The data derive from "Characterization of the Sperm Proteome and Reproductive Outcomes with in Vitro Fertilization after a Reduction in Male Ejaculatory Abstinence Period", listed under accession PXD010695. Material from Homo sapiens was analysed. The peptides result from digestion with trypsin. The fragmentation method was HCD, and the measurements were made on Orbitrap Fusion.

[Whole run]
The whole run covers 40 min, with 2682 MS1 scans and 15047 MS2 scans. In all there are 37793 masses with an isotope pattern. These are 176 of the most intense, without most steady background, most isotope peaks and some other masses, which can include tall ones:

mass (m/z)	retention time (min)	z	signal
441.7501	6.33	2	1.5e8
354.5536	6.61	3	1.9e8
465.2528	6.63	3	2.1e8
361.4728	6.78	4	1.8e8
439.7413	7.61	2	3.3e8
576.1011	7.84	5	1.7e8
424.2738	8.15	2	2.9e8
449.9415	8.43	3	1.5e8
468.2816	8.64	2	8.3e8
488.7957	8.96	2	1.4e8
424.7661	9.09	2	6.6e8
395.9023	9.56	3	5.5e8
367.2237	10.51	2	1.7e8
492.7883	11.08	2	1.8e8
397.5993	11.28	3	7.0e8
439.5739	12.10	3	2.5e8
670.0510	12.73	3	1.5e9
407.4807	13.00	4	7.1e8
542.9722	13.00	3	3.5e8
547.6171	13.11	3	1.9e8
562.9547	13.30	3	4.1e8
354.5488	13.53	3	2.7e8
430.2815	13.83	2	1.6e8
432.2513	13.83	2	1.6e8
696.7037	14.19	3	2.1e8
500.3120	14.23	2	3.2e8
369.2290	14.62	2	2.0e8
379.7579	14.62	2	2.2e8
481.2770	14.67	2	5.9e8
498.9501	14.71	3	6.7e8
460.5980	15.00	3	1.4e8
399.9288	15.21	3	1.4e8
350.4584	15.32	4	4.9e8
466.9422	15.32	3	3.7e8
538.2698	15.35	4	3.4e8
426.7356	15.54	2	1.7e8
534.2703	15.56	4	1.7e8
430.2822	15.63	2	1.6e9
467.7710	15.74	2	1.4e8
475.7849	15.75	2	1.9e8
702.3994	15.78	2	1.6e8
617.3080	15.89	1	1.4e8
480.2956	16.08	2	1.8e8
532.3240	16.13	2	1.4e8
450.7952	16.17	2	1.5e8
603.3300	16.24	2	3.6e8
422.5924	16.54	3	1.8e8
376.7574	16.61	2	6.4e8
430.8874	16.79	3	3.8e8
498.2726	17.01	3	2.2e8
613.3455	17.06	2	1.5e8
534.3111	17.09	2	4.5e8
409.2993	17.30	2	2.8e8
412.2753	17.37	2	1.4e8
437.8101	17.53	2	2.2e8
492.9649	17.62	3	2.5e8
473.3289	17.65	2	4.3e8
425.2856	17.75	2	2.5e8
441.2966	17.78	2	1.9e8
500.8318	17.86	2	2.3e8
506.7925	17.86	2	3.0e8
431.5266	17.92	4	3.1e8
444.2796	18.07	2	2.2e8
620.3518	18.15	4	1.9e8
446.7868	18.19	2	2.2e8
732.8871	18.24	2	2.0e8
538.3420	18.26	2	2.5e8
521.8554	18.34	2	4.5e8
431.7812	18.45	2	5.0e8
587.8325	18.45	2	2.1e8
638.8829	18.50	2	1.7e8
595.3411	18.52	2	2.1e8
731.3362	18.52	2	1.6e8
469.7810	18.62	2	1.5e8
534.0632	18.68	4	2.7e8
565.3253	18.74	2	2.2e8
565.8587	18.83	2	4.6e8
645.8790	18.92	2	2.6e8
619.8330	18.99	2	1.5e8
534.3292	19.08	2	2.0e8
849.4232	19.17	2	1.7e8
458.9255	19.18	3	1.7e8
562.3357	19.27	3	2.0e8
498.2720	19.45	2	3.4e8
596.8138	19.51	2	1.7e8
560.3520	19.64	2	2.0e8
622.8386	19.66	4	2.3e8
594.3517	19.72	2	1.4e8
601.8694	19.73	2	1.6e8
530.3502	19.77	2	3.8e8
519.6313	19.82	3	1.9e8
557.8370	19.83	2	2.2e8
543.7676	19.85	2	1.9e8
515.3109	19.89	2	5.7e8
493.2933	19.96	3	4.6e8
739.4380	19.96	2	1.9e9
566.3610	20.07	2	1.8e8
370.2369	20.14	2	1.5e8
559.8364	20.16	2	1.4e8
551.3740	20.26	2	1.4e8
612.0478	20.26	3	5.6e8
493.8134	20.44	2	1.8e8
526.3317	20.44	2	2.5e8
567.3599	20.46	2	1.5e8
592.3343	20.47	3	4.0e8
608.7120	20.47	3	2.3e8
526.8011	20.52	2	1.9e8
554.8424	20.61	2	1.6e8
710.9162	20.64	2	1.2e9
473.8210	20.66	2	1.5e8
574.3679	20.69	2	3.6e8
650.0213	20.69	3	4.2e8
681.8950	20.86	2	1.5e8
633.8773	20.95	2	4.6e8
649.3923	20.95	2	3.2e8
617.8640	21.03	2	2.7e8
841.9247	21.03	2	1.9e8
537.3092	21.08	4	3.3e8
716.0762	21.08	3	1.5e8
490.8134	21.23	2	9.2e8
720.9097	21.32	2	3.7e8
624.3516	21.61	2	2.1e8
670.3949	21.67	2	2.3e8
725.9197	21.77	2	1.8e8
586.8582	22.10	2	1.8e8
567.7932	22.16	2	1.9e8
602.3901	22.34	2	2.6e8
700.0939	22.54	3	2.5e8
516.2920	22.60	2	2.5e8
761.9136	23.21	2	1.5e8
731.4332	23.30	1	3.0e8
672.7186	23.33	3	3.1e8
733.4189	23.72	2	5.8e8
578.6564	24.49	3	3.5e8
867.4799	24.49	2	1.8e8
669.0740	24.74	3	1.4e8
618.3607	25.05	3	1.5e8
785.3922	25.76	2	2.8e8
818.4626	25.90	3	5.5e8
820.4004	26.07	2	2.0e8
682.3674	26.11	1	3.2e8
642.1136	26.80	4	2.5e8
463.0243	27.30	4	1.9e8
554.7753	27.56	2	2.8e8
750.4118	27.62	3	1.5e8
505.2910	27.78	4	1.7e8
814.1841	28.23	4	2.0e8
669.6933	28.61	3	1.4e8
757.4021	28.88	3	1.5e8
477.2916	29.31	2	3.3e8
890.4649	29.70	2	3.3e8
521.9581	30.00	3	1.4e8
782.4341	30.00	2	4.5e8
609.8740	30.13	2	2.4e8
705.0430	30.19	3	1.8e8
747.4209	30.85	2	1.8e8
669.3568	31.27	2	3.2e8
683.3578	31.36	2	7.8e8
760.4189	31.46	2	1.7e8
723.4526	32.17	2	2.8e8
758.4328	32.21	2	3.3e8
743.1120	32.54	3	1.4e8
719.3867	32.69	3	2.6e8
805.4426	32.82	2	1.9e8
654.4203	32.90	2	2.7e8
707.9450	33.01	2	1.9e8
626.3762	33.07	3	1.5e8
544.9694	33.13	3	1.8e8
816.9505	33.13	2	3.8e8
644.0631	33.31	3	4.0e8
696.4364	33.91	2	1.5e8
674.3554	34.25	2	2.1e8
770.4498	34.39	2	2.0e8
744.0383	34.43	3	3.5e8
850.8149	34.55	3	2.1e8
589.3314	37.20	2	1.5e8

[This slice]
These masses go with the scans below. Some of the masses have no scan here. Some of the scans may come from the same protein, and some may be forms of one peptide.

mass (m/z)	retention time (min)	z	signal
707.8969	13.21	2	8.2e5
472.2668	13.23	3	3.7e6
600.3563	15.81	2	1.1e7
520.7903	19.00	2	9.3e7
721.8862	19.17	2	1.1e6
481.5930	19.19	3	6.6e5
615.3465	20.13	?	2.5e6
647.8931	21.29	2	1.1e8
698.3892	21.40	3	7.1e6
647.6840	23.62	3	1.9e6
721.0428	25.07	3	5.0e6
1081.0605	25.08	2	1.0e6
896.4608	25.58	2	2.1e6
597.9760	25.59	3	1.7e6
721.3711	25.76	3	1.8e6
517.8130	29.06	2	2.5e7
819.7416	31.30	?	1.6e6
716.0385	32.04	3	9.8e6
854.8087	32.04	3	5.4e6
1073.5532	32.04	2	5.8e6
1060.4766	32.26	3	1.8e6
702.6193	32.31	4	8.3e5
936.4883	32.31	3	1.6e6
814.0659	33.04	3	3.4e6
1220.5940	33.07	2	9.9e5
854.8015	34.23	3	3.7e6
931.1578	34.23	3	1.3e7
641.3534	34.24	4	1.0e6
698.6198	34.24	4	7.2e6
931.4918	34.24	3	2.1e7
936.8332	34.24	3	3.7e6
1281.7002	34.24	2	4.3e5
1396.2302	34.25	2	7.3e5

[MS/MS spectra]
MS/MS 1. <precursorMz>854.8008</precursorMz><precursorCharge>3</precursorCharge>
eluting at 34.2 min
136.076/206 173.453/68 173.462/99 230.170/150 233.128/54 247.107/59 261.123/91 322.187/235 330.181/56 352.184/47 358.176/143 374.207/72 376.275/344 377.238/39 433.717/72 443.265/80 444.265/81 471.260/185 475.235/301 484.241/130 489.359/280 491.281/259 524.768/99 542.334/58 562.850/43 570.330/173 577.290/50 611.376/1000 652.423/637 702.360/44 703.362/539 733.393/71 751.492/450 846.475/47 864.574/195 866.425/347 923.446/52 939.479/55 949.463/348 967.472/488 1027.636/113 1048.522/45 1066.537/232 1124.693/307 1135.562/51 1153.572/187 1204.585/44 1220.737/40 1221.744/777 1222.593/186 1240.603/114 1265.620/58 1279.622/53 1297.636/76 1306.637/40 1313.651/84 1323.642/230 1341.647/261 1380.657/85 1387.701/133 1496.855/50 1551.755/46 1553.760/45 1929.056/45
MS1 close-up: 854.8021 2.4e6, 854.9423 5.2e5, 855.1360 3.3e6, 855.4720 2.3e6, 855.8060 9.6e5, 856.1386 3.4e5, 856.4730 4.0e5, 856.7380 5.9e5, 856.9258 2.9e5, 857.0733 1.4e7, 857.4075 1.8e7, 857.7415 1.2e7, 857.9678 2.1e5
Match: [TMT6plex]-FNPDYTVSSTPPYLVYLK[TMT6plex]
Confidence: confident
Protein: Serine protease 58 (PRSS58, Q8IYP2)
Assignments:
136.08 immonium Y
230.17 cleaved tag
233.13 internal PY-CO
261.12 internal PY
358.18 internal PPY
374.21 internal PYL
376.28 y_1
377.24 b_1
471.26 internal PPYL
489.36 y_2
491.28 b_2
562.85 y_7^2+
570.33 internal PPYLV
611.38 y_8^2+
652.42 y_3
703.36 b_4
733.39 internal PPYLVY
751.49 y_4
864.57 y_5
866.43 b_5
939.48 a_6
949.46 b_6-H2O
967.47 b_6
1027.64 y_6
1048.52 b_7-H2O
1066.54 b_7
1124.69 y_7
1135.56 b_8-H2O
1153.57 b_8
1221.74 y_8
1222.59 b_9-H2O
1240.60 b_9
1313.65 a_10
1323.64 b_10-H2O
1341.65 b_10
1496.86 y_11

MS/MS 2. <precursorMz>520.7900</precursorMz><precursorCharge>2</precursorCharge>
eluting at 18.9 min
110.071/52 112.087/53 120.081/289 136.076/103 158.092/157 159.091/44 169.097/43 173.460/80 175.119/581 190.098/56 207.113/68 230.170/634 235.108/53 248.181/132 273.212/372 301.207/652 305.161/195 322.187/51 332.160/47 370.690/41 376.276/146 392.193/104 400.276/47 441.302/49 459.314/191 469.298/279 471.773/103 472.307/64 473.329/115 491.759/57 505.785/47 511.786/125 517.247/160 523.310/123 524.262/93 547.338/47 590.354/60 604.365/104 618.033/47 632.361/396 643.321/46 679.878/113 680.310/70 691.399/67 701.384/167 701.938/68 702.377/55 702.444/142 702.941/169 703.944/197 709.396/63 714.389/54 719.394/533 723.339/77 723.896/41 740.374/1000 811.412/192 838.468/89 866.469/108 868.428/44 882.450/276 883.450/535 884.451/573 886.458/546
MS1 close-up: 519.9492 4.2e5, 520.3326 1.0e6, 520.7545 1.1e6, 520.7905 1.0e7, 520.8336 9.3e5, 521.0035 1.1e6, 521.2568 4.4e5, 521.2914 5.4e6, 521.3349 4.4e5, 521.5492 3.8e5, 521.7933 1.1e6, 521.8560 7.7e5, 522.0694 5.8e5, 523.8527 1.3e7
Match: [TMT6plex]-APAYSFR
Confidence: confident
Protein: Ciliary microtubule associated protein 1A (CIMAP1A, Q96PU9)
Assignments:
112.09 immonium R-NH3
120.08 immonium F
136.08 immonium Y
158.09 y_1-NH3
169.10 internal PA
175.12 y_1
207.11 internal AY-CO
230.17 cleaved tag
235.11 internal AY
273.21 a_1
301.21 b_1
305.16 y_2-NH3
322.19 y_2
332.16 internal PAY
370.69 y_6^2+
392.19 y_3-NH3
441.30 a_3
469.30 b_3
511.79 precursor-H2O^2+
604.37 a_4
632.36 b_4
643.32 y_5
691.40 a_5
701.38 b_5-H2O
719.39 b_5
740.37 y_6
838.47 a_6
866.47 b_6

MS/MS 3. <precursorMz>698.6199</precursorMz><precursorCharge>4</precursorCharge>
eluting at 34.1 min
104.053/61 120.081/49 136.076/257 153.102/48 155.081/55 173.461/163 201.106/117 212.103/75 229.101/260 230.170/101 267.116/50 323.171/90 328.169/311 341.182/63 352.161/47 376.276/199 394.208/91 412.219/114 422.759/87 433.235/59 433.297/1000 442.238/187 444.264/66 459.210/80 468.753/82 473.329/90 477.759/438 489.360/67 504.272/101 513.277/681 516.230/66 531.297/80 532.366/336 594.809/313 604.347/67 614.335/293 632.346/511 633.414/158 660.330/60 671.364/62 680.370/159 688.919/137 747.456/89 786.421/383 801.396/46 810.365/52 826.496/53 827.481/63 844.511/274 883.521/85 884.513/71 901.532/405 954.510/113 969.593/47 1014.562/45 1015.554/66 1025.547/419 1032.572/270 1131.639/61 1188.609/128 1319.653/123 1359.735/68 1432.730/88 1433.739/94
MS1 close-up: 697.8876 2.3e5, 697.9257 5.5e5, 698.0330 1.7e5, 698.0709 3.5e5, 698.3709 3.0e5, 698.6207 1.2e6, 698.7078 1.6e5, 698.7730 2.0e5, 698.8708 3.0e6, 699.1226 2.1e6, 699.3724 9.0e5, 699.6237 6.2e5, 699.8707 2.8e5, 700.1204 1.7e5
Match: [TMT6plex]-VDSTPGPAAYMLPMVMGPNTVGK[TMT6plex]
Confidence: confident
Protein: Ciliary microtubule associated protein 1A (CIMAP1A, Q96PU9)
Assignments:
104.05 immonium M
136.08 immonium Y
155.08 internal PG
201.11 internal PM-CO
212.10 internal PN
229.10 internal PM
230.17 cleaved tag
323.17 internal PGPA
328.17 internal PMV
376.28 y_1
394.21 internal PGPAA
412.22 internal PNTV
422.76 y_6^2+
433.30 y_2
444.26 b_2
459.21 internal PMVM
516.23 internal PMVMG
531.30 b_3
532.37 y_3
604.35 a_4
614.34 b_4-H2O
632.35 b_4
633.41 y_4
671.36 y_11-H2O^2+
680.37 y_11^2+
747.46 y_5
786.42 b_6
826.50 y_6-H2O
827.48 y_6-NH3
844.51 y_6
883.52 y_7-H2O
901.53 y_7
954.51 b_8
1014.56 y_8-H2O
1015.55 y_8-NH3
1025.55 b_9
1032.57 y_8
1131.64 y_9
1188.61 b_10
1319.65 b_11
1359.74 y_11
1432.73 b_12
1433.74 b_12 isotope

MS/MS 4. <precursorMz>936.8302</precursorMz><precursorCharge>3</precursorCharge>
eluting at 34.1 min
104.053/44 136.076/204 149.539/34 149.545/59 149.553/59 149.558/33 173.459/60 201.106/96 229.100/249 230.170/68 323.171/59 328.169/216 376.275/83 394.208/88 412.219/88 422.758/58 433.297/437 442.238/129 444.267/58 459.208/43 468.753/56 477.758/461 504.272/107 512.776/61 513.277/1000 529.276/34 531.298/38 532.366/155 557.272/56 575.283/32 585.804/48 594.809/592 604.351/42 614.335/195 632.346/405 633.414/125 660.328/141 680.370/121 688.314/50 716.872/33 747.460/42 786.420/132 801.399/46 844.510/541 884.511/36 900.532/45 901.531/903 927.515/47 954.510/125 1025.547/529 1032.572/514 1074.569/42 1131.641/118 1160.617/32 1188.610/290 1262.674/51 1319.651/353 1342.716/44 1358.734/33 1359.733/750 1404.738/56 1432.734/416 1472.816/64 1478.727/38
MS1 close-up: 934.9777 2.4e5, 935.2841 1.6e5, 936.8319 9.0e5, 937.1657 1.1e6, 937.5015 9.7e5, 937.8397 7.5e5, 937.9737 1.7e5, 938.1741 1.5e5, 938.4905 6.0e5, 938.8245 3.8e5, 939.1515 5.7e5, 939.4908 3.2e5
Match: [TMT6plex]-VDSTPGPAAYMLPM[Oxidation]VMGPNTVGK[TMT6plex] selected as M+1
Confidence: leaning
Alternative assignments: [TMT6plex]-VDSTPGPAAYM[Oxidation]LPMVMGPNTVGK[TMT6plex] selected as M+1 [doubtful]
These differ only in where the modification sits.
Protein: Ciliary microtubule associated protein 1A (CIMAP1A, Q96PU9)
Assignments (best match):
104.05 immonium M
136.08 immonium Y
230.17 cleaved tag
323.17 internal PGPA
376.28 y_1
394.21 internal PGPAA
412.22 internal PNTV
422.76 y_6^2+
433.30 y_2
444.27 b_2
531.30 b_3
532.37 y_3
557.27 internal PGPAAY
604.35 a_4
614.34 b_4-H2O
632.35 b_4
633.41 y_4
747.46 y_5
786.42 b_6
844.51 y_6
884.51 y_7-NH3
901.53 y_7
954.51 b_8
1025.55 b_9
1032.57 y_8
1131.64 y_9
1160.62 a_10
1188.61 b_10
1319.65 b_11
1404.74 a_12
1432.73 b_12

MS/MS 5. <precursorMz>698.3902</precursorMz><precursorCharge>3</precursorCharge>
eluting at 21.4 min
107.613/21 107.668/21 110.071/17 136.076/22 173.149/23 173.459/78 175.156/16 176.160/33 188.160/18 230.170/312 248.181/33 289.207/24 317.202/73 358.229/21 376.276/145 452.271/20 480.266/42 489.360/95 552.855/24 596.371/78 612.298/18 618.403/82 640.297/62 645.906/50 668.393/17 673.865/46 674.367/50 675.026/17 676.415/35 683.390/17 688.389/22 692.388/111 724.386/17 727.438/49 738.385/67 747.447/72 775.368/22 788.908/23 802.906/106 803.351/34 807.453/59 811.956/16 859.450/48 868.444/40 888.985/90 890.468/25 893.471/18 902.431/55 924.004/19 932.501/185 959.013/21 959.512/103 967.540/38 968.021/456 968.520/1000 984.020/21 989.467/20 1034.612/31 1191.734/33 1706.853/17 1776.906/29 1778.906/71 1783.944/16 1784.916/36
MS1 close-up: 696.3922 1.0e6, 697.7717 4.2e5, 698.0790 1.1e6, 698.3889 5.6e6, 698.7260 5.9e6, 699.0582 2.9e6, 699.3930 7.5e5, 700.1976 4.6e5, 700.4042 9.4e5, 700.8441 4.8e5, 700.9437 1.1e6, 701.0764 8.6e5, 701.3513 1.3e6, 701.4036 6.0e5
Match: [TMT6plex]-SYC[Carbamidomethyl]YVSK[TMT6plex]EELK[TMT6plex]
Confidence: confident
Protein: Isopentenyl-diphosphate Delta-isomerase 1 (IDI1, Q13907)
Assignments:
136.08 immonium Y
230.17 cleaved tag
289.21 a_1
317.20 b_1
376.28 y_1
452.27 a_2
480.27 b_2
489.36 y_2
552.86 y_5^2+
596.37 y_6^2+
612.30 a_3
618.40 y_3
640.30 b_3
645.91 y_7^2+
673.87 b_7^2+
674.37 b_7^2+ isotope
692.39 precursor-H2O^3+
727.44 y_8^2+
738.39 b_8^2+
747.45 y_4
802.91 b_9^2+
807.45 y_9^2+
859.45 b_10^2+
888.99 y_10^2+
902.43 b_5
989.47 b_6
1191.73 y_6

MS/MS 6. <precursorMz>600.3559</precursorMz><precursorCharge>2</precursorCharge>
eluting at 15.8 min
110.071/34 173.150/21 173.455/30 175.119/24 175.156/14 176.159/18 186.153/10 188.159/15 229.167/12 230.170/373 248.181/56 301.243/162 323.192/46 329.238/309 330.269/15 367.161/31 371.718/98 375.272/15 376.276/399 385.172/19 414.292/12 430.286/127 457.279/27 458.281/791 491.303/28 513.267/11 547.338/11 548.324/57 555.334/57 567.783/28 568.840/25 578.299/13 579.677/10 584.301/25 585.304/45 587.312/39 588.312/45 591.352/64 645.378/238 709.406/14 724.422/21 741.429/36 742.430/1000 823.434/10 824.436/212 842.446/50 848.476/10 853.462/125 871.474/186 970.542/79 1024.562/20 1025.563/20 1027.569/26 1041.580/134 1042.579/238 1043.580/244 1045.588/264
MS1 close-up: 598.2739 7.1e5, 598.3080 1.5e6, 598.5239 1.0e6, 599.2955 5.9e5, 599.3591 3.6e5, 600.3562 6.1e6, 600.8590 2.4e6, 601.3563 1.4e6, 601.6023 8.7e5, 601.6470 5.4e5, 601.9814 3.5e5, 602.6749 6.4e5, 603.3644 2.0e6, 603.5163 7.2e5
Match: [TMT6plex]-VEPPGDK[TMT6plex]
Confidence: confident
Protein: Ciliary microtubule associated protein 1A (CIMAP1A, Q96PU9)
Assignments:
230.17 cleaved tag
301.24 a_1
323.19 y_4^2+
329.24 b_1
367.16 internal PPGD
371.72 y_5^2+
376.28 y_1
430.29 a_2
458.28 b_2
491.30 y_2
548.32 y_3
555.33 b_3
591.35 precursor-H2O^2+
645.38 y_4
709.41 b_5
724.42 y_5-H2O
742.43 y_5
824.44 b_6
853.46 y_6-H2O
871.47 y_6

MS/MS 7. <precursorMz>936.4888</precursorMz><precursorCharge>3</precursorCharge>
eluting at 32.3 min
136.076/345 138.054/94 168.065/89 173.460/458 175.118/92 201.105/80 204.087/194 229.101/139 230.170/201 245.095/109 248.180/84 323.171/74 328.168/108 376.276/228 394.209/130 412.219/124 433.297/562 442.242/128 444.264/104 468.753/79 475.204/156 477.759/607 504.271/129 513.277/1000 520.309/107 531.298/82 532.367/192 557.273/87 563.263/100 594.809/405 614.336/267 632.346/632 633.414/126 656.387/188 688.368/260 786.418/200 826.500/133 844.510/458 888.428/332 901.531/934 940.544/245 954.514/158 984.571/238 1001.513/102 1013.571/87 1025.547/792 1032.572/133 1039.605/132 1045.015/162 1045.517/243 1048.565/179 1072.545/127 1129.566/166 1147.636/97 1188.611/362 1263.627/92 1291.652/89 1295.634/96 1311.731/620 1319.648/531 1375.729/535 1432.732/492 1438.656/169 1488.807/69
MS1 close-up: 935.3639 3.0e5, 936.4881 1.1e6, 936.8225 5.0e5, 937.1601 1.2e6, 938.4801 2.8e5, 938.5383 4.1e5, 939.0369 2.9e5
Compared with scan 3, the neutral mass is about 15.99 Da heavier. The peaks in common include scan 3's b_11, b_12, y_1, y_2, y_3, y_4, y_6 and y_7. Moved by the same mass, divided by the ion's charge: that scan's y_8 to 1048.57, y_9 to 1147.64, y_11 to 1375.73, y_11^2+ to 688.37.
Match: [TMT6plex]-VDSTPGPAAYMLPMVM[Oxidation]GPNTVGK[TMT6plex]
Confidence: fairly confident
Alternative assignments: [TMT6plex]-VDSTPGPAAYMLPM[Oxidation]VMGPNTVGK[TMT6plex] [doubtful]
These differ only in where the modification sits.
Protein: Ciliary microtubule associated protein 1A (CIMAP1A, Q96PU9)
Assignments (best match):
136.08 immonium Y
201.11 internal PM-CO
229.10 internal PM
230.17 cleaved tag
323.17 internal PGPA
328.17 internal PMV
376.28 y_1
394.21 internal PGPAA
412.22 internal PNTV
433.30 y_2
444.26 b_2
475.20 internal PMVM[Oxidation]
531.30 b_3
532.37 y_3
557.27 internal PGPAAY
614.34 b_4-H2O
632.35 b_4
633.41 y_4
688.37 y_11^2+
786.42 b_6
826.50 y_6-H2O
844.51 y_6
901.53 y_7
954.51 b_8
984.57 y_8-CH4SO
1025.55 b_9
1048.57 y_8
1147.64 y_9
1188.61 b_10
1291.65 a_11
1311.73 y_11-CH4SO
1319.65 b_11
1375.73 y_11
1432.73 b_12
1488.81 y_12

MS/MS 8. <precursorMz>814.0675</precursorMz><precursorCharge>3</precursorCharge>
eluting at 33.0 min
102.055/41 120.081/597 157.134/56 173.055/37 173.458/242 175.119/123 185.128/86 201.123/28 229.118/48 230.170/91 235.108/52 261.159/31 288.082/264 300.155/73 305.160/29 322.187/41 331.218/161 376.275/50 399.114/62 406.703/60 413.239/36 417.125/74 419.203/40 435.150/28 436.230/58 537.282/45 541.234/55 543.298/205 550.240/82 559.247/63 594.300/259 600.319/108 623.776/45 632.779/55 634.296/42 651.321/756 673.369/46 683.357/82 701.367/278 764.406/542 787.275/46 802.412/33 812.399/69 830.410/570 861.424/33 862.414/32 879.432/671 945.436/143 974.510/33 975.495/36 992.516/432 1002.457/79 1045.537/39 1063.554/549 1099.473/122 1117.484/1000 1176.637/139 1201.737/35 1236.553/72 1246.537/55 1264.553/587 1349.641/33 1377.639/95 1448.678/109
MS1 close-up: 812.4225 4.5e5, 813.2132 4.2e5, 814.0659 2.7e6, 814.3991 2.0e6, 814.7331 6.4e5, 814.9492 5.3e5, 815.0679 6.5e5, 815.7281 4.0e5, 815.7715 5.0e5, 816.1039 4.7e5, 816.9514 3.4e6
Match: [TMT6plex]-TPDGTEN[Deamidated]GDFLALDLGGTNFR
Confidence: confident
Protein: Hexokinase-1 (HK1, P19367)
Assignments:
102.06 immonium E
120.08 immonium F
157.13 internal LA-CO
173.06 internal DG
175.12 y_1
185.13 internal LA
201.12 internal LD-CO
229.12 internal LD
230.17 cleaved tag
261.16 internal FL
288.08 internal N[Deamidated]GD
300.16 internal ALD
305.16 y_2-NH3
322.19 y_2
331.22 b_1
413.24 internal LALD
417.13 internal EN[Deamidated]GD
419.20 y_3-NH3
435.15 internal N[Deamidated]GDF
436.23 y_3
537.28 y_4
543.30 b_3
594.30 y_5
600.32 b_4
634.30 y_6-NH3
651.32 y_6
673.37 a_5
683.36 b_5-H2O
701.37 b_5
764.41 y_7
802.41 a_6
812.40 b_6-H2O
830.41 b_6
861.42 y_8-H2O
879.43 y_8
945.44 b_7
974.51 y_9-H2O
975.50 y_9-NH3
992.52 y_9
1002.46 b_8
1045.54 y_10-H2O
1063.55 y_10
1099.47 b_9-H2O
1117.48 b_9
1176.64 y_11
1236.55 a_10
1246.54 b_10-H2O
1264.55 b_10
1349.64 a_11
1377.64 b_11
1448.68 b_12

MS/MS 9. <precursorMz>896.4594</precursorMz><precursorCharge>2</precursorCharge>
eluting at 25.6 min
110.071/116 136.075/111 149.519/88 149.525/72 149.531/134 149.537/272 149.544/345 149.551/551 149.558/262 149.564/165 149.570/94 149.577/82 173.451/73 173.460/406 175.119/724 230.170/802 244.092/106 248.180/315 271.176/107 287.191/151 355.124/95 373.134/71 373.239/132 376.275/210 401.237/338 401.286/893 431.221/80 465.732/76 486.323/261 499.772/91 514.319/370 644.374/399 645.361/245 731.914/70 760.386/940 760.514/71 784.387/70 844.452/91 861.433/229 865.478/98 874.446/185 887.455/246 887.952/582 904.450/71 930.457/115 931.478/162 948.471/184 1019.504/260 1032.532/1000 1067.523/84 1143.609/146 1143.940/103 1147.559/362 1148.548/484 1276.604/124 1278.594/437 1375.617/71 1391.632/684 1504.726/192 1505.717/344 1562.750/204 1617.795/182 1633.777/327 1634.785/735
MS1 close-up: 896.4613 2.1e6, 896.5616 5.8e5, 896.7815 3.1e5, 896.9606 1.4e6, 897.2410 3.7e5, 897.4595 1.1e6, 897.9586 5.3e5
Match: [TMT6plex]-GNLMDTSAEQDLIR
Confidence: confident
Protein: BBSome complex member BBS2 (BBS2, Q9BXC9)
Assignments:
175.12 y_1
230.17 cleaved tag
244.09 internal QD
271.18 y_2-NH3
287.19 b_1
355.12 internal EQD-H2O
373.13 internal EQD
373.24 a_2
401.24 b_2
401.29 y_3
486.32 a_3
514.32 b_3
644.37 y_5
645.36 b_4
760.39 b_5
844.45 y_7
861.43 b_6
887.46 precursor-H2O^2+
887.95 precursor-NH3^2+
930.46 b_7-H2O
931.48 y_8
948.47 b_7
1019.50 b_8
1032.53 y_9
1147.56 y_10
1148.55 b_9
1276.60 b_10
1278.59 y_11
1391.63 b_11
1504.73 b_12
1505.72 y_13
1617.80 b_13

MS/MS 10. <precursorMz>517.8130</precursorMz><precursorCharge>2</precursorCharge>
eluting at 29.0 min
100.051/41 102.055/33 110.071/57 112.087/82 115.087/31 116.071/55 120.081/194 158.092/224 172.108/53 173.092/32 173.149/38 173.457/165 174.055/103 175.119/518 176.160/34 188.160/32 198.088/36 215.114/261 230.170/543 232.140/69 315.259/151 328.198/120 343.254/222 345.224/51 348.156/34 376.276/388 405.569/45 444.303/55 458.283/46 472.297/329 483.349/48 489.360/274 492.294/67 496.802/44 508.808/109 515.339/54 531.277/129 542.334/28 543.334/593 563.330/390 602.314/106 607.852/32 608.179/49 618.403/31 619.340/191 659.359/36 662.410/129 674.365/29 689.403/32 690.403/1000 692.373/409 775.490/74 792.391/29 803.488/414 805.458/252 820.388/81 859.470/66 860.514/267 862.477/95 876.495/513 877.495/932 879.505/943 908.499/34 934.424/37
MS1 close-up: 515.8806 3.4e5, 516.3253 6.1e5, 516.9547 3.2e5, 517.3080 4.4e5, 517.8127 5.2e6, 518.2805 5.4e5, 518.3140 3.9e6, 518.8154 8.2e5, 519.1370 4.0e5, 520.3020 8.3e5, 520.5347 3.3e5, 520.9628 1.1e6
Match: [TMT6plex]-LEAFLGR
Confidence: confident
Protein: Sentrin-specific protease 8 (SENP8, Q96LD8)
Assignments:
102.06 immonium E
112.09 immonium R-NH3
120.08 immonium F
158.09 y_1-NH3
175.12 y_1
215.11 y_2-NH3
230.17 cleaved tag
232.14 y_2
315.26 a_1
328.20 y_3-NH3
343.25 b_1
345.22 y_3
348.16 internal EAF
444.30 a_2
472.30 b_2
492.29 y_4
508.81 precursor-H2O^2+
515.34 a_3
543.33 b_3
563.33 y_5
662.41 a_4
674.37 y_6-H2O
690.40 b_4
692.37 y_6
775.49 a_5
803.49 b_5
860.51 b_6

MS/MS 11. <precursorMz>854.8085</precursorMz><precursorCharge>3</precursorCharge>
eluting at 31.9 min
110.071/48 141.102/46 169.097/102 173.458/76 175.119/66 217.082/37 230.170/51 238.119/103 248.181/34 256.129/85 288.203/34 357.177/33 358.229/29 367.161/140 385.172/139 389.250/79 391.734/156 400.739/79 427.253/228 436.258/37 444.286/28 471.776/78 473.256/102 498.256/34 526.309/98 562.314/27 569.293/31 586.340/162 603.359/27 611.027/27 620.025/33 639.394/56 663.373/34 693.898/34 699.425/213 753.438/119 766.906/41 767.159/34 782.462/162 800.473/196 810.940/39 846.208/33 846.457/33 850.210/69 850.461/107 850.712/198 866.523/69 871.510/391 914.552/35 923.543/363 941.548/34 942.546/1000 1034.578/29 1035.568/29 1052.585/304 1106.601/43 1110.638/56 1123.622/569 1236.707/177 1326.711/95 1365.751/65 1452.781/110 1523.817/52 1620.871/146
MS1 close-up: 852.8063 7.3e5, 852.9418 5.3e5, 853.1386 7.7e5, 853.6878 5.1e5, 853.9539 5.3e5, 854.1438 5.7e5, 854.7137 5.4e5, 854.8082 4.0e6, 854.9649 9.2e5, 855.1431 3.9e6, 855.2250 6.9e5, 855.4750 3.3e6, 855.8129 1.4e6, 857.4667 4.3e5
Match: [TMT6plex]-QDLLTAAPASEIAEGLNLHTIR
Confidence: confident
Protein: ADP-ribosylation factor-like protein 3 (ARL3, P36405)
Assignments:
110.07 immonium H
141.10 internal AP-CO
169.10 internal AP
175.12 y_1
217.08 internal SE
230.17 cleaved tag
238.12 internal PAS-H2O
256.13 internal PAS
288.20 y_2
358.23 b_1
385.17 internal PASE
389.25 y_3
473.26 b_2
498.26 internal PASEI
526.31 y_4
562.31 y_10^2+
569.29 internal PASEIA
586.34 b_3
639.39 y_5
699.43 b_4
753.44 y_6
782.46 b_5-H2O
800.47 b_5
810.94 y_15^2+
846.46 y_16^2+
866.52 y_7
871.51 b_6
914.55 a_7
923.54 y_8
942.55 b_7
1034.58 y_9-H2O
1035.57 y_9-NH3
1052.59 y_9
1106.60 y_10-NH3
1110.64 b_9
1123.62 y_10
1236.71 y_11
1326.71 b_11
1365.75 y_12
1452.78 y_13
1523.82 y_14
1620.87 y_15

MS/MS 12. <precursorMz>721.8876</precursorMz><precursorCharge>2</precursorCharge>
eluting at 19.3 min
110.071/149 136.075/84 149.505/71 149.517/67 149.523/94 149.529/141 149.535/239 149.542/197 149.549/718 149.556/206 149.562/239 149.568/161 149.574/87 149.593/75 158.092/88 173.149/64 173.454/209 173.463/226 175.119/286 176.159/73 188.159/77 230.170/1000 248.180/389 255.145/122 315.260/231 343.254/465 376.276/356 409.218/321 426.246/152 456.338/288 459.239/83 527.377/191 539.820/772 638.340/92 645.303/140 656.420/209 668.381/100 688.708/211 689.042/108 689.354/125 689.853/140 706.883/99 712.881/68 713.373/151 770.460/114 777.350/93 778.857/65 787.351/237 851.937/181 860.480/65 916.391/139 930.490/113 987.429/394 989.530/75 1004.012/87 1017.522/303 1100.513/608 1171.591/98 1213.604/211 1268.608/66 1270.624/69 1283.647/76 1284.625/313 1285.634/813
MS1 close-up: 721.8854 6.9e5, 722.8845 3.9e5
Match: [TMT6plex]-LLAENC[Carbamidomethyl]SPGPR
Confidence: confident
Protein: Ciliary microtubule associated protein 1A (CIMAP1A, Q96PU9)
Assignments:
158.09 y_1-NH3
175.12 y_1
230.17 cleaved tag
255.15 y_2-NH3
315.26 a_1
343.25 b_1
409.22 y_4-NH3
426.25 y_4
456.34 b_2
527.38 b_3
656.42 b_4
712.88 precursor-H2O^2+
713.37 precursor-NH3^2+
770.46 b_5
787.35 y_7
916.39 y_8
930.49 b_6
987.43 y_9
989.53 a_7
1017.52 b_7
1100.51 y_10
1171.59 b_9

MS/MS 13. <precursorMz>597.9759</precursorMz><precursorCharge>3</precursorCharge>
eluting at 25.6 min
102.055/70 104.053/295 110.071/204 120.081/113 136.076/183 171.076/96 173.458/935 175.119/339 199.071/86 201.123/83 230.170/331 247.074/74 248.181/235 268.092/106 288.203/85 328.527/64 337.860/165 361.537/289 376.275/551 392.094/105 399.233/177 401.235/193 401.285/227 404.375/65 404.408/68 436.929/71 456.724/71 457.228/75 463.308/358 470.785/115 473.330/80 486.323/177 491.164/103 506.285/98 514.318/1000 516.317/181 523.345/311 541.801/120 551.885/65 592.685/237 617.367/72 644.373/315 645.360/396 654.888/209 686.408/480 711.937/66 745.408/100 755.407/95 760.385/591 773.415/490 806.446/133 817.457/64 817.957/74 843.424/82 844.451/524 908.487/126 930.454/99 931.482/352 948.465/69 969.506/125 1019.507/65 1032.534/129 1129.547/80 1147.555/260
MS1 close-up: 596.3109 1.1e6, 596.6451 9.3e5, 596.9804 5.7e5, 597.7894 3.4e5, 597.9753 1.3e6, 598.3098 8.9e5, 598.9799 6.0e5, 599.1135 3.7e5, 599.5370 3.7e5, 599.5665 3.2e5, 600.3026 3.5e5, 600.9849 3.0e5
Same neutral mass as scan 9, in a different charge state and at about the same time. Recurring here: that scan's b_8, y_1, y_3, y_5, y_7, y_8, y_9 and y_10.
Match: [TMT6plex]-GNLMDTSAEQDLIR
Confidence: confident
Protein: BBSome complex member BBS2 (BBS2, Q9BXC9)
Assignments:
102.06 immonium E
104.05 immonium M
175.12 y_1
230.17 cleaved tag
247.07 internal MD
288.20 y_2
401.24 b_2
401.29 y_3
486.32 a_3
514.32 b_3
516.32 y_4
617.37 a_4
644.37 y_5
645.36 b_4
755.41 y_6-H2O
760.39 b_5
773.42 y_6
843.42 b_6-H2O
844.45 y_7
930.45 b_7-H2O
931.48 y_8
948.47 b_7
1019.51 b_8
1032.53 y_9
1129.55 y_10-H2O
1147.56 y_10

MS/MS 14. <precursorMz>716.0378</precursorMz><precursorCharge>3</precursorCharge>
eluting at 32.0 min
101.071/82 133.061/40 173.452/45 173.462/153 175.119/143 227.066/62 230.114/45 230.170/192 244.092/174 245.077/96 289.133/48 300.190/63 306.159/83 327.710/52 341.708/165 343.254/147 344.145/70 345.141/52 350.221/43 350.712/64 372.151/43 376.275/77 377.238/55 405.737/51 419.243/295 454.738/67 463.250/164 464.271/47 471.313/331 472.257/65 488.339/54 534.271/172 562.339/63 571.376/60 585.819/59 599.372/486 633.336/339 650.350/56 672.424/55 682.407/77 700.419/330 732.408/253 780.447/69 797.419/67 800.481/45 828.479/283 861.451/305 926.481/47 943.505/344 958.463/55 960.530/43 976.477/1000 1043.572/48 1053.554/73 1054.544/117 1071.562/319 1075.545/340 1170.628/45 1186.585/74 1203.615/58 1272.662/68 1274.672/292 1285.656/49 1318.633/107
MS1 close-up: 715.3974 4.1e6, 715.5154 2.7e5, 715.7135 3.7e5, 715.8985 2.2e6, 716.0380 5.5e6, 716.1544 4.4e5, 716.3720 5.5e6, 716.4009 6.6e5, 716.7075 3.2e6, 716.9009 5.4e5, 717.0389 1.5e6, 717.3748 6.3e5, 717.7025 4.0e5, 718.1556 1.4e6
Match: [TMT6plex]-LQQTQN[Deamidated]QVDEVVDIMR
Confidence: confident
Protein: Vesicle-associated membrane protein 3 (VAMP3, Q15836)
Assignments:
101.07 immonium Q
175.12 y_1
227.07 internal DE-H2O
230.11 internal QT
230.17 cleaved tag
244.09 internal QN[Deamidated]
245.08 internal DE
289.13 y_2-NH3
306.16 y_2
343.25 b_1
344.15 internal VDE
345.14 internal TQN[Deamidated]
372.15 internal QN[Deamidated]Q
419.24 y_3
471.31 b_2
534.27 y_4
571.38 a_3
599.37 b_3
633.34 y_5
672.42 a_4
682.41 b_4-H2O
700.42 b_4
732.41 y_6
800.48 a_5
828.48 b_5
861.45 y_7
926.48 b_6-NH3
943.51 b_6
958.46 y_8-H2O
976.48 y_8
1043.57 a_7
1053.55 b_7-H2O
1054.54 b_7-NH3
1071.56 b_7
1075.55 y_9
1170.63 b_8
1186.59 y_10-NH3
1285.66 b_9
1318.63 y_11

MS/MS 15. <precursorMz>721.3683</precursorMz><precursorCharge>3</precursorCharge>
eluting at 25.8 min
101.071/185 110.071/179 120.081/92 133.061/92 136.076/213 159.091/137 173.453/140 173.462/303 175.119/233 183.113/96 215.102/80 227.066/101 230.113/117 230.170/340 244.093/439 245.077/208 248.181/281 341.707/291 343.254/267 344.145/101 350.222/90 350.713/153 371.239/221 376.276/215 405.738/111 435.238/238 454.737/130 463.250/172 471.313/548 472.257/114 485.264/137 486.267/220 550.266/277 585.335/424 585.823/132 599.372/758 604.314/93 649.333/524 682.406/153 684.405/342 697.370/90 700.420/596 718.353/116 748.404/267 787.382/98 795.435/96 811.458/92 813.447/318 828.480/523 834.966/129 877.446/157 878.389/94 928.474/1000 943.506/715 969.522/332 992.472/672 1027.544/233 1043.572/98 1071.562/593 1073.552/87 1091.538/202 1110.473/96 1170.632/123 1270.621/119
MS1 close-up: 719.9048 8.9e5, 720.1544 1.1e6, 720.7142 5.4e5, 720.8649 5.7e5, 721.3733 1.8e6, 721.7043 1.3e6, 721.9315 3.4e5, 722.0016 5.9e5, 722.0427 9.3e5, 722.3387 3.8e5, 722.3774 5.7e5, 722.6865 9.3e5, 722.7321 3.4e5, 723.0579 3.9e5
Relative to scan 14, this peptide measures about 15.99 Da heavier. Shared peaks include scan 14's b_2, b_3, b_4, b_5, b_6, b_7, b_8 and y_1. Moved by the same mass: scan 14's y_3 to 435.24, y_4 to 550.27, y_5 to 649.33, y_6 to 748.40, y_7 to 877.45.
Match: [TMT6plex]-LQQTQN[Deamidated]QVDEVVDIM[Oxidation]R
Confidence: confident
Protein: Vesicle-associated membrane protein 3 (VAMP3, Q15836)
Assignments:
101.07 immonium Q
175.12 y_1
215.10 internal VD
227.07 internal DE-H2O
230.11 internal QT
230.17 cleaved tag
244.09 internal QN[Deamidated]
245.08 internal DE
343.25 b_1
344.15 internal VDE
371.24 y_3-CH4SO
435.24 y_3
471.31 b_2
486.27 y_4-CH4SO
550.27 y_4
585.34 y_5-CH4SO
599.37 b_3
649.33 y_5
682.41 b_4-H2O
684.41 y_6-CH4SO
700.42 b_4
748.40 y_6
811.46 b_5-NH3
813.45 y_7-CH4SO
828.48 b_5
877.45 y_7
928.47 y_8-CH4SO
943.51 b_6
992.47 y_8
1027.54 y_9-CH4SO
1043.57 a_7
1071.56 b_7
1091.54 y_9
1170.63 b_8
1270.62 y_11-CH4SO

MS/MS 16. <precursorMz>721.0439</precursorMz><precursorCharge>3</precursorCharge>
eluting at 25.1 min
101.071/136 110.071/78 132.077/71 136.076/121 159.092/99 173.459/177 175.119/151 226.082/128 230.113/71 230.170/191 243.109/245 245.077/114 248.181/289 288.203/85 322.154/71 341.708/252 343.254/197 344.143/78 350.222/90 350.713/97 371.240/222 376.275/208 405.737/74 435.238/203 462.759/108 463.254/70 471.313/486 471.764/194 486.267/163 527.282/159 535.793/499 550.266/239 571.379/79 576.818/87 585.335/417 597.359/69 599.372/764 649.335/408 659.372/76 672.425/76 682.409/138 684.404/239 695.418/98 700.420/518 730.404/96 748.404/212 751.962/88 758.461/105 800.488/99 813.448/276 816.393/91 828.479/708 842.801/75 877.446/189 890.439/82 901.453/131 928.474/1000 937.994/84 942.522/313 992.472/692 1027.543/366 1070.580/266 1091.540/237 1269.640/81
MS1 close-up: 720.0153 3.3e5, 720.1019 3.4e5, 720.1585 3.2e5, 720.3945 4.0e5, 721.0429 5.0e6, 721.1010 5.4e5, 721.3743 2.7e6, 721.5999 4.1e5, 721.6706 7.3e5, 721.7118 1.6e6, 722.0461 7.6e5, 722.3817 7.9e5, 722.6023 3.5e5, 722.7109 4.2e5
Relative to scan 15, this peptide measures about 0.97 Da lighter. Recurring here: scan 15's y_1, y_3, y_4, y_5, y_6, y_7, y_8 and y_9. Shifted by that mass: that scan's b_6 to 942.52, b_7 to 1070.58.
Match: [TMT6plex]-LQQTQNQVDEVVDIM[Oxidation]R
Confidence: confident
Protein: Vesicle-associated membrane protein 3 (VAMP3, Q15836)
Assignments:
101.07 immonium Q
175.12 y_1
230.11 internal QT
230.17 cleaved tag
243.11 internal QN
245.08 internal DE
322.15 y_2
343.25 b_1
344.14 internal VDE
371.24 y_3-CH4SO
435.24 y_3
471.31 b_2
486.27 y_4-CH4SO
550.27 y_4
571.38 a_3
585.34 y_5-CH4SO
599.37 b_3
649.34 y_5
672.43 a_4
682.41 b_4-H2O
684.40 y_6-CH4SO
700.42 b_4
748.40 y_6
800.49 a_5
813.45 y_7-CH4SO
828.48 b_5
877.45 y_7
928.47 y_8-CH4SO
942.52 b_6
992.47 y_8
1027.54 y_9-CH4SO
1070.58 b_7
1091.54 y_9
1269.64 y_11-CH4SO

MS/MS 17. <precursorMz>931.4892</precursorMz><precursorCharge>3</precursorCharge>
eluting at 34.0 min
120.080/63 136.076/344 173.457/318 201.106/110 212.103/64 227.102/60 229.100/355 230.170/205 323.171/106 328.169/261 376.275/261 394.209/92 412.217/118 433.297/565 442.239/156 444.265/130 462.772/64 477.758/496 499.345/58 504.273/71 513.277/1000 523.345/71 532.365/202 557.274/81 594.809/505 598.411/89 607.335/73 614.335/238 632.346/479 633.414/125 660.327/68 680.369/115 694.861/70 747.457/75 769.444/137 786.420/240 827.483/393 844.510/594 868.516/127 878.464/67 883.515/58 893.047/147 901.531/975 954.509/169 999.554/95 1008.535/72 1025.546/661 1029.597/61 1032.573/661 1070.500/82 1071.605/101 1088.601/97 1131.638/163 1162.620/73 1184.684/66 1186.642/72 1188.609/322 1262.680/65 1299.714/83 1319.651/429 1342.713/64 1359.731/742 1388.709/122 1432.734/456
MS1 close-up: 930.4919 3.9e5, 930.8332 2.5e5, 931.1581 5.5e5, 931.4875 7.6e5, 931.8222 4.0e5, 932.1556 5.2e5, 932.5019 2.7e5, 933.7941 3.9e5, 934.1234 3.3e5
Match: [TMT6plex]-VDSTPGPAAYMLPMVMGPNTVGK[TMT6plex] selected as M+1
Confidence: confident
Protein: Ciliary microtubule associated protein 1A (CIMAP1A, Q96PU9)
Assignments:
136.08 immonium Y
201.11 internal PM-CO
212.10 internal PN
229.10 internal PM
230.17 cleaved tag
323.17 internal PGPA
328.17 internal PMV
376.28 y_1
394.21 internal PGPAA
412.22 internal PNTV
433.30 y_2
444.27 b_2
532.37 y_3
557.27 internal PGPAAY
614.34 b_4-H2O
632.35 b_4
633.41 y_4
680.37 y_11^2+
747.46 y_5
786.42 b_6
827.48 y_6-NH3
844.51 y_6
883.52 y_7-H2O
901.53 y_7
954.51 b_8
1025.55 b_9
1032.57 y_8
1131.64 y_9
1188.61 b_10
1262.68 y_10
1319.65 b_11
1342.71 y_11-NH3
1359.73 y_11
1432.73 b_12

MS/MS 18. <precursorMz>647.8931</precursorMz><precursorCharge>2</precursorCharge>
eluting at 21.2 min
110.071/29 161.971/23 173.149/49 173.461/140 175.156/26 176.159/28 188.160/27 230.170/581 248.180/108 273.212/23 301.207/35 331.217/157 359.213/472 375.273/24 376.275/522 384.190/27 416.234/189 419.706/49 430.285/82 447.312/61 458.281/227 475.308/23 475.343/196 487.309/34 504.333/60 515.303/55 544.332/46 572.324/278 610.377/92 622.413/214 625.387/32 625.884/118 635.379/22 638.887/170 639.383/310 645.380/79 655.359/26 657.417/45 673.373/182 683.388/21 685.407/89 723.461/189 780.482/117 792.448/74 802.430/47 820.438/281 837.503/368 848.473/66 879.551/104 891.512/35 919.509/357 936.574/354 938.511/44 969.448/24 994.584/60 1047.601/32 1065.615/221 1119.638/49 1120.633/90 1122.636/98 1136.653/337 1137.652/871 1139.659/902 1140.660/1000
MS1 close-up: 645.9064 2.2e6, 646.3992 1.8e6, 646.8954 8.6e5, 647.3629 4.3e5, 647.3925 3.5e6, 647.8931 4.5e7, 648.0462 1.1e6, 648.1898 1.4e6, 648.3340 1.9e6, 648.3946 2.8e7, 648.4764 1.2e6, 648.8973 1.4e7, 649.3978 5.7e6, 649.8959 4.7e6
Match: [TMT6plex]-ADVGIYAK[TMT6plex]
Confidence: confident
Protein: Serine protease 58 (PRSS58, Q8IYP2)
Assignments:
230.17 cleaved tag
273.21 a_1
301.21 b_1
376.28 y_1
416.23 b_2
430.29 y_2-NH3
447.31 y_2
487.31 a_3
515.30 b_3
544.33 a_4
572.32 b_4
610.38 y_3
638.89 precursor-H2O^2+
639.38 precursor-NH3^2+
657.42 a_5
685.41 b_5
723.46 y_4
780.48 y_5
848.47 b_6
879.55 y_6
891.51 a_7
919.51 b_7
994.58 y_7
Another precursor seems to contribute: [TMT6plex]-EVNTFVK[TMT6plex] [z=2] - b_2 458.28, y_2 475.34, y_3 622.41, b_4 673.37, b_5 820.44, y_5 837.50, y_6 936.57

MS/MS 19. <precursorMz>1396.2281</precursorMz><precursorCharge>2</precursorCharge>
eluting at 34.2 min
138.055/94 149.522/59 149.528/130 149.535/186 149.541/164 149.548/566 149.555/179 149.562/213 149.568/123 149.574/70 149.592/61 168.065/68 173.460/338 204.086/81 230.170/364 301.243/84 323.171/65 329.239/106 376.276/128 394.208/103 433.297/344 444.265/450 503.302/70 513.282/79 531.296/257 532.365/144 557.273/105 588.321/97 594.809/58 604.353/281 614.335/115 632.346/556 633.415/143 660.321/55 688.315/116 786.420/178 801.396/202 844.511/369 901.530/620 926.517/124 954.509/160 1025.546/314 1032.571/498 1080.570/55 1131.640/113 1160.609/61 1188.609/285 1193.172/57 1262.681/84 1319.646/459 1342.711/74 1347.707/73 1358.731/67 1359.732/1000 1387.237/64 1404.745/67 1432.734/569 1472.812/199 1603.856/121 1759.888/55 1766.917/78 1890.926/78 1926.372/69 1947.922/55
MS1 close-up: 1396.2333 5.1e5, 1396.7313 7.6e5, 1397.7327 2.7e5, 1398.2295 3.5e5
Same neutral mass as scan 3, in a different charge state and at about the same time. Shared peaks include scan 3's y_2, y_3, y_4, y_6, y_7, y_8, y_9 and y_11.
Match: [TMT6plex]-VDSTPGPAAYMLPMVMGPNTVGK[TMT6plex]
Confidence: confident
Protein: Ciliary microtubule associated protein 1A (CIMAP1A, Q96PU9)
Assignments:
230.17 cleaved tag
301.24 a_1
323.17 internal PGPA
329.24 b_1
376.28 y_1
394.21 internal PGPAA
433.30 y_2
444.27 b_2
503.30 a_3
513.28 b_3-H2O
531.30 b_3
532.37 y_3
557.27 internal PGPAAY
604.35 a_4
614.34 b_4-H2O
632.35 b_4
633.42 y_4
786.42 b_6
844.51 y_6
901.53 y_7
926.52 a_8
954.51 b_8
1025.55 b_9
1032.57 y_8
1080.57 y_19^2+
1131.64 y_9
1160.61 a_10
1188.61 b_10
1262.68 y_10
1319.65 b_11
1342.71 y_11-NH3
1359.73 y_11
1387.24 precursor-H2O^2+
1404.75 a_12
1432.73 b_12
1472.81 y_12
1603.86 y_13
1759.89 b_15
1766.92 y_14
1890.93 b_16

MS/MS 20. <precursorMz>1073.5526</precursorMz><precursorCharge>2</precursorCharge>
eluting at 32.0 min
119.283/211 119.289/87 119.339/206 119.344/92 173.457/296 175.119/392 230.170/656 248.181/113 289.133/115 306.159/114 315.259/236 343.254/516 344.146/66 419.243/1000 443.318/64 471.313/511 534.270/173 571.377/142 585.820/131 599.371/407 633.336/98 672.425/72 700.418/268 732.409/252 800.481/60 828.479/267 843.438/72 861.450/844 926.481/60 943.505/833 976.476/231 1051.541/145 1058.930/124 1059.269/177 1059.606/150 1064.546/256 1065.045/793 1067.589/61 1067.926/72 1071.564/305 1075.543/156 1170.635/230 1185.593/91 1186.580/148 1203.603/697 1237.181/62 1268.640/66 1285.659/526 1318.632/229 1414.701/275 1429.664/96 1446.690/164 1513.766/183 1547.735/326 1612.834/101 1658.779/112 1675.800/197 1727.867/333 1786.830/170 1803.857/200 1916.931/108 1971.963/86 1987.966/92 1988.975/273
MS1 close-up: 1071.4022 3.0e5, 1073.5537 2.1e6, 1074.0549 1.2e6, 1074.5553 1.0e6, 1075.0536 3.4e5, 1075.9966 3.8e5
The same neutral mass as scan 14, in a different charge state and at about the same time. Shared peaks include that scan's y_3, y_4, y_5, y_6, y_7, y_8, y_9 and y_11.
Match: [TMT6plex]-LQQTQN[Deamidated]QVDEVVDIMR
Confidence: confident
Protein: Vesicle-associated membrane protein 3 (VAMP3, Q15836)
Assignments:
175.12 y_1
230.17 cleaved tag
289.13 y_2-NH3
306.16 y_2
315.26 a_1
343.25 b_1
344.15 internal VDE
419.24 y_3
443.32 a_2
471.31 b_2
534.27 y_4
571.38 a_3
599.37 b_3
633.34 y_5
672.43 a_4
700.42 b_4
732.41 y_6
800.48 a_5
828.48 b_5
843.44 y_7-H2O
861.45 y_7
926.48 b_6-NH3
943.51 b_6
976.48 y_8
1064.55 precursor-H2O^2+
1065.05 precursor-NH3^2+
1071.56 b_7
1075.54 y_9
1170.64 b_8
1185.59 y_10-H2O
1186.58 y_10-NH3
1203.60 y_10
1268.64 b_9-NH3
1285.66 b_9
1318.63 y_11
1414.70 b_10
1429.66 y_12-NH3
1446.69 y_12
1513.77 b_11
1547.74 y_13
1612.83 b_12
1658.78 y_14-NH3
1675.80 y_14
1727.87 b_13
1786.83 y_15-NH3
1803.86 y_15

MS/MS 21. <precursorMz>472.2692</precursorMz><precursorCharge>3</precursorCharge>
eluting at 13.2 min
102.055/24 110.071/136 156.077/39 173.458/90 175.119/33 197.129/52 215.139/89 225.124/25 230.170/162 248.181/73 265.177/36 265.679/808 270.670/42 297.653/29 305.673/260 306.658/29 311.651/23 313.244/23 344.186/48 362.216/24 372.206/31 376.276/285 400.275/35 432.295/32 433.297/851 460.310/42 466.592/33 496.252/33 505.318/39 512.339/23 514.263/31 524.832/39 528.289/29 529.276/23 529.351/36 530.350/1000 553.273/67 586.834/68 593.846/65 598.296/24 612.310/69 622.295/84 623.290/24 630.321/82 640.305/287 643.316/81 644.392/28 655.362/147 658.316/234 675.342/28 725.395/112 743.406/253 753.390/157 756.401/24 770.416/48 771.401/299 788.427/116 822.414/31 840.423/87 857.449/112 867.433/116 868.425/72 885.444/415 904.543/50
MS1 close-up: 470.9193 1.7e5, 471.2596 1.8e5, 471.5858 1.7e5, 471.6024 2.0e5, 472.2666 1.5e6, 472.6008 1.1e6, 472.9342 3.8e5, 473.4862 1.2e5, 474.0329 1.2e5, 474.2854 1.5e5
Match: EIDRGSLNPGK[TMT6plex]
Confidence: confident
Protein: Hexokinase-1 (HK1, P19367)
Assignments:
102.06 a_1
215.14 a_2
225.12 b_2-H2O
230.17 cleaved tag
265.68 y_3^2+
376.28 y_1
433.30 y_2
466.59 precursor-NH3^3+
496.25 b_4-H2O
512.34 y_3-H2O
514.26 b_4
530.35 y_3
553.27 b_5-H2O
586.83 y_9^2+
630.32 a_6
640.31 b_6-H2O
644.39 y_4
658.32 b_6
743.41 a_7
753.39 b_7-H2O
771.40 b_7
857.45 a_8
867.43 b_8-H2O
868.43 b_8-NH3
885.44 b_8

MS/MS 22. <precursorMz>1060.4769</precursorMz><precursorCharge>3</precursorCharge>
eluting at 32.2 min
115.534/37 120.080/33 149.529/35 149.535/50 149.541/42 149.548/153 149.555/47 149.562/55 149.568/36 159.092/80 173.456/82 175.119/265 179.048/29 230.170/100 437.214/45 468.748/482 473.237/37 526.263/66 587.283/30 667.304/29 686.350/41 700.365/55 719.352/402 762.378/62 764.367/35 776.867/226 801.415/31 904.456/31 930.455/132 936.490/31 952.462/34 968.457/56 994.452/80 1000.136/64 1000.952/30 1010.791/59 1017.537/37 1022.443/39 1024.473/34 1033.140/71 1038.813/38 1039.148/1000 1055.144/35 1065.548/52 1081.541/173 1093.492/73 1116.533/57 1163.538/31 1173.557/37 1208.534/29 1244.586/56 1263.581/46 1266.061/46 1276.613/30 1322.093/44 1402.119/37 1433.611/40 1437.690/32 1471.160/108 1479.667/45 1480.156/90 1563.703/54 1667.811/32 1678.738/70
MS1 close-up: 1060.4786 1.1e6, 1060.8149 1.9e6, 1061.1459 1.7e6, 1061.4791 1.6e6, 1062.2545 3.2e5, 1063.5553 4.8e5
Match: [TMT6plex]-M[Oxidation]C[Carbamidomethyl]INTEWGAFGDDGSLEDIRTEFDR
Confidence: fairly confident
Protein: Hexokinase-1 (HK1, P19367)
Assignments:
120.08 immonium F
159.09 immonium W
175.12 y_1
230.17 cleaved tag
437.21 y_3
468.75 y_7^2+
473.24 b_2-CH4SO
526.26 y_8^2+
667.30 y_5
700.37 b_4-CH4SO
719.35 y_12^2+
764.37 b_4
776.87 y_13^2+
801.42 b_5-CH4SO
930.46 b_6-CH4SO
936.49 y_7
994.45 b_6
1039.15 precursor-CH4SO^3+
1093.49 y_19^2+
1116.53 b_7-CH4SO
1163.54 y_9-NH3
1173.56 b_8-CH4SO
1208.53 y_21^2+
1244.59 b_9-CH4SO
1276.61 y_10-NH3
1322.09 y_23^2+
1402.12 y_24^2+
1437.69 y_12
1563.70 b_12-CH4SO
1678.74 b_13-CH4SO

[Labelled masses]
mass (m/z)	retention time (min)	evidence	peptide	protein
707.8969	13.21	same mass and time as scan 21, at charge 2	EIDRGSLNPGK[TMT6plex]	HK1
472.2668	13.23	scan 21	EIDRGSLNPGK[TMT6plex]	HK1
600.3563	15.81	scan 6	[TMT6plex]-VEPPGDK[TMT6plex]	CIMAP1A
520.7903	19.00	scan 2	[TMT6plex]-APAYSFR	CIMAP1A
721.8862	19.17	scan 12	[TMT6plex]-LLAENC[Carbamidomethyl]SPGPR	CIMAP1A
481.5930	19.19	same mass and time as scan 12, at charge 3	[TMT6plex]-LLAENC[Carbamidomethyl]SPGPR	CIMAP1A
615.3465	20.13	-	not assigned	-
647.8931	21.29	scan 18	[TMT6plex]-ADVGIYAK[TMT6plex]	PRSS58
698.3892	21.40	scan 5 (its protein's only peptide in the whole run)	[TMT6plex]-SYC[Carbamidomethyl]YVSK[TMT6plex]EELK[TMT6plex]	IDI1 (rests on one peptide)
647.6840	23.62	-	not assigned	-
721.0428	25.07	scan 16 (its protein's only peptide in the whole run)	[TMT6plex]-LQQTQNQVDEVVDIM[Oxidation]R	VAMP3 (rests on one peptide)
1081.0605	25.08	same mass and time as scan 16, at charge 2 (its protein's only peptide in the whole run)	[TMT6plex]-LQQTQNQVDEVVDIM[Oxidation]R	VAMP3 (rests on one peptide)
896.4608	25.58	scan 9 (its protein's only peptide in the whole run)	[TMT6plex]-GNLMDTSAEQDLIR	BBS2 (rests on one peptide)
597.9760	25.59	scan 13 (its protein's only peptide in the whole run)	[TMT6plex]-GNLMDTSAEQDLIR	BBS2 (rests on one peptide)
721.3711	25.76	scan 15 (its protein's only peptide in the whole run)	[TMT6plex]-LQQTQN[Deamidated]QVDEVVDIM[Oxidation]R	VAMP3 (rests on one peptide)
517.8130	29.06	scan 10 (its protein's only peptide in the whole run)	[TMT6plex]-LEAFLGR	SENP8 (rests on one peptide)
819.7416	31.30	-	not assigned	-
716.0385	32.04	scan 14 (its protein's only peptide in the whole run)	[TMT6plex]-LQQTQN[Deamidated]QVDEVVDIMR	VAMP3 (rests on one peptide)
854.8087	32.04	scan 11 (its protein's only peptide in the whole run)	[TMT6plex]-QDLLTAAPASEIAEGLNLHTIR	ARL3 (rests on one peptide)
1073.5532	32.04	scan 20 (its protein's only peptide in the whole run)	[TMT6plex]-LQQTQN[Deamidated]QVDEVVDIMR	VAMP3 (rests on one peptide)
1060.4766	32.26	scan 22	[TMT6plex]-M[Oxidation]C[Carbamidomethyl]INTEWGAFGDDGSLEDIRTEFDR	HK1
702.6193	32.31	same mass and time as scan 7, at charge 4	[TMT6plex]-VDSTPGPAAYMLPMVM[Oxidation]GPNTVGK[TMT6plex] (site uncertain)	CIMAP1A
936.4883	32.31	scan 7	[TMT6plex]-VDSTPGPAAYMLPMVM[Oxidation]GPNTVGK[TMT6plex] (site uncertain)	CIMAP1A
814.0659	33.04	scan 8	[TMT6plex]-TPDGTEN[Deamidated]GDFLALDLGGTNFR	HK1
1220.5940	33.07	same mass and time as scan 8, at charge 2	[TMT6plex]-TPDGTEN[Deamidated]GDFLALDLGGTNFR	HK1
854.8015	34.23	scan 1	[TMT6plex]-FNPDYTVSSTPPYLVYLK[TMT6plex]	PRSS58
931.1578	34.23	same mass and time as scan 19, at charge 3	[TMT6plex]-VDSTPGPAAYMLPMVMGPNTVGK[TMT6plex]	CIMAP1A
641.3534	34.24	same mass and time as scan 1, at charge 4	[TMT6plex]-FNPDYTVSSTPPYLVYLK[TMT6plex]	PRSS58
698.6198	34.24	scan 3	[TMT6plex]-VDSTPGPAAYMLPMVMGPNTVGK[TMT6plex]	CIMAP1A
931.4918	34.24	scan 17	[TMT6plex]-VDSTPGPAAYMLPMVMGPNTVGK[TMT6plex] selected as M+1	CIMAP1A
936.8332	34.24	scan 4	[TMT6plex]-VDSTPGPAAYMLPM[Oxidation]VMGPNTVGK[TMT6plex] selected as M+1 (site uncertain)	CIMAP1A
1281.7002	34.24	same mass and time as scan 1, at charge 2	[TMT6plex]-FNPDYTVSSTPPYLVYLK[TMT6plex]	PRSS58
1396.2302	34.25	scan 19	[TMT6plex]-VDSTPGPAAYMLPMVMGPNTVGK[TMT6plex]	CIMAP1A

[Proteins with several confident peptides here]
- Scans 1 and 18: 2 peptides of Serine protease 58 (PRSS58, Q8IYP2). These scans cover residues 18-35 and 219-226 of its 241 residues.
- Scans 2, 3, 4, 6, 7, 12, 17 and 19: 4 peptides of Ciliary microtubule associated protein 1A (CIMAP1A, Q96PU9). These scans cover residues 48-54, 59-69, 133-155 and 206-212 of its 254 residues.
- Scans 8, 21 and 22: 3 peptides of Hexokinase-1 (HK1, P19367). These scans cover residues 255-290 and 519-539 of its 917 residues.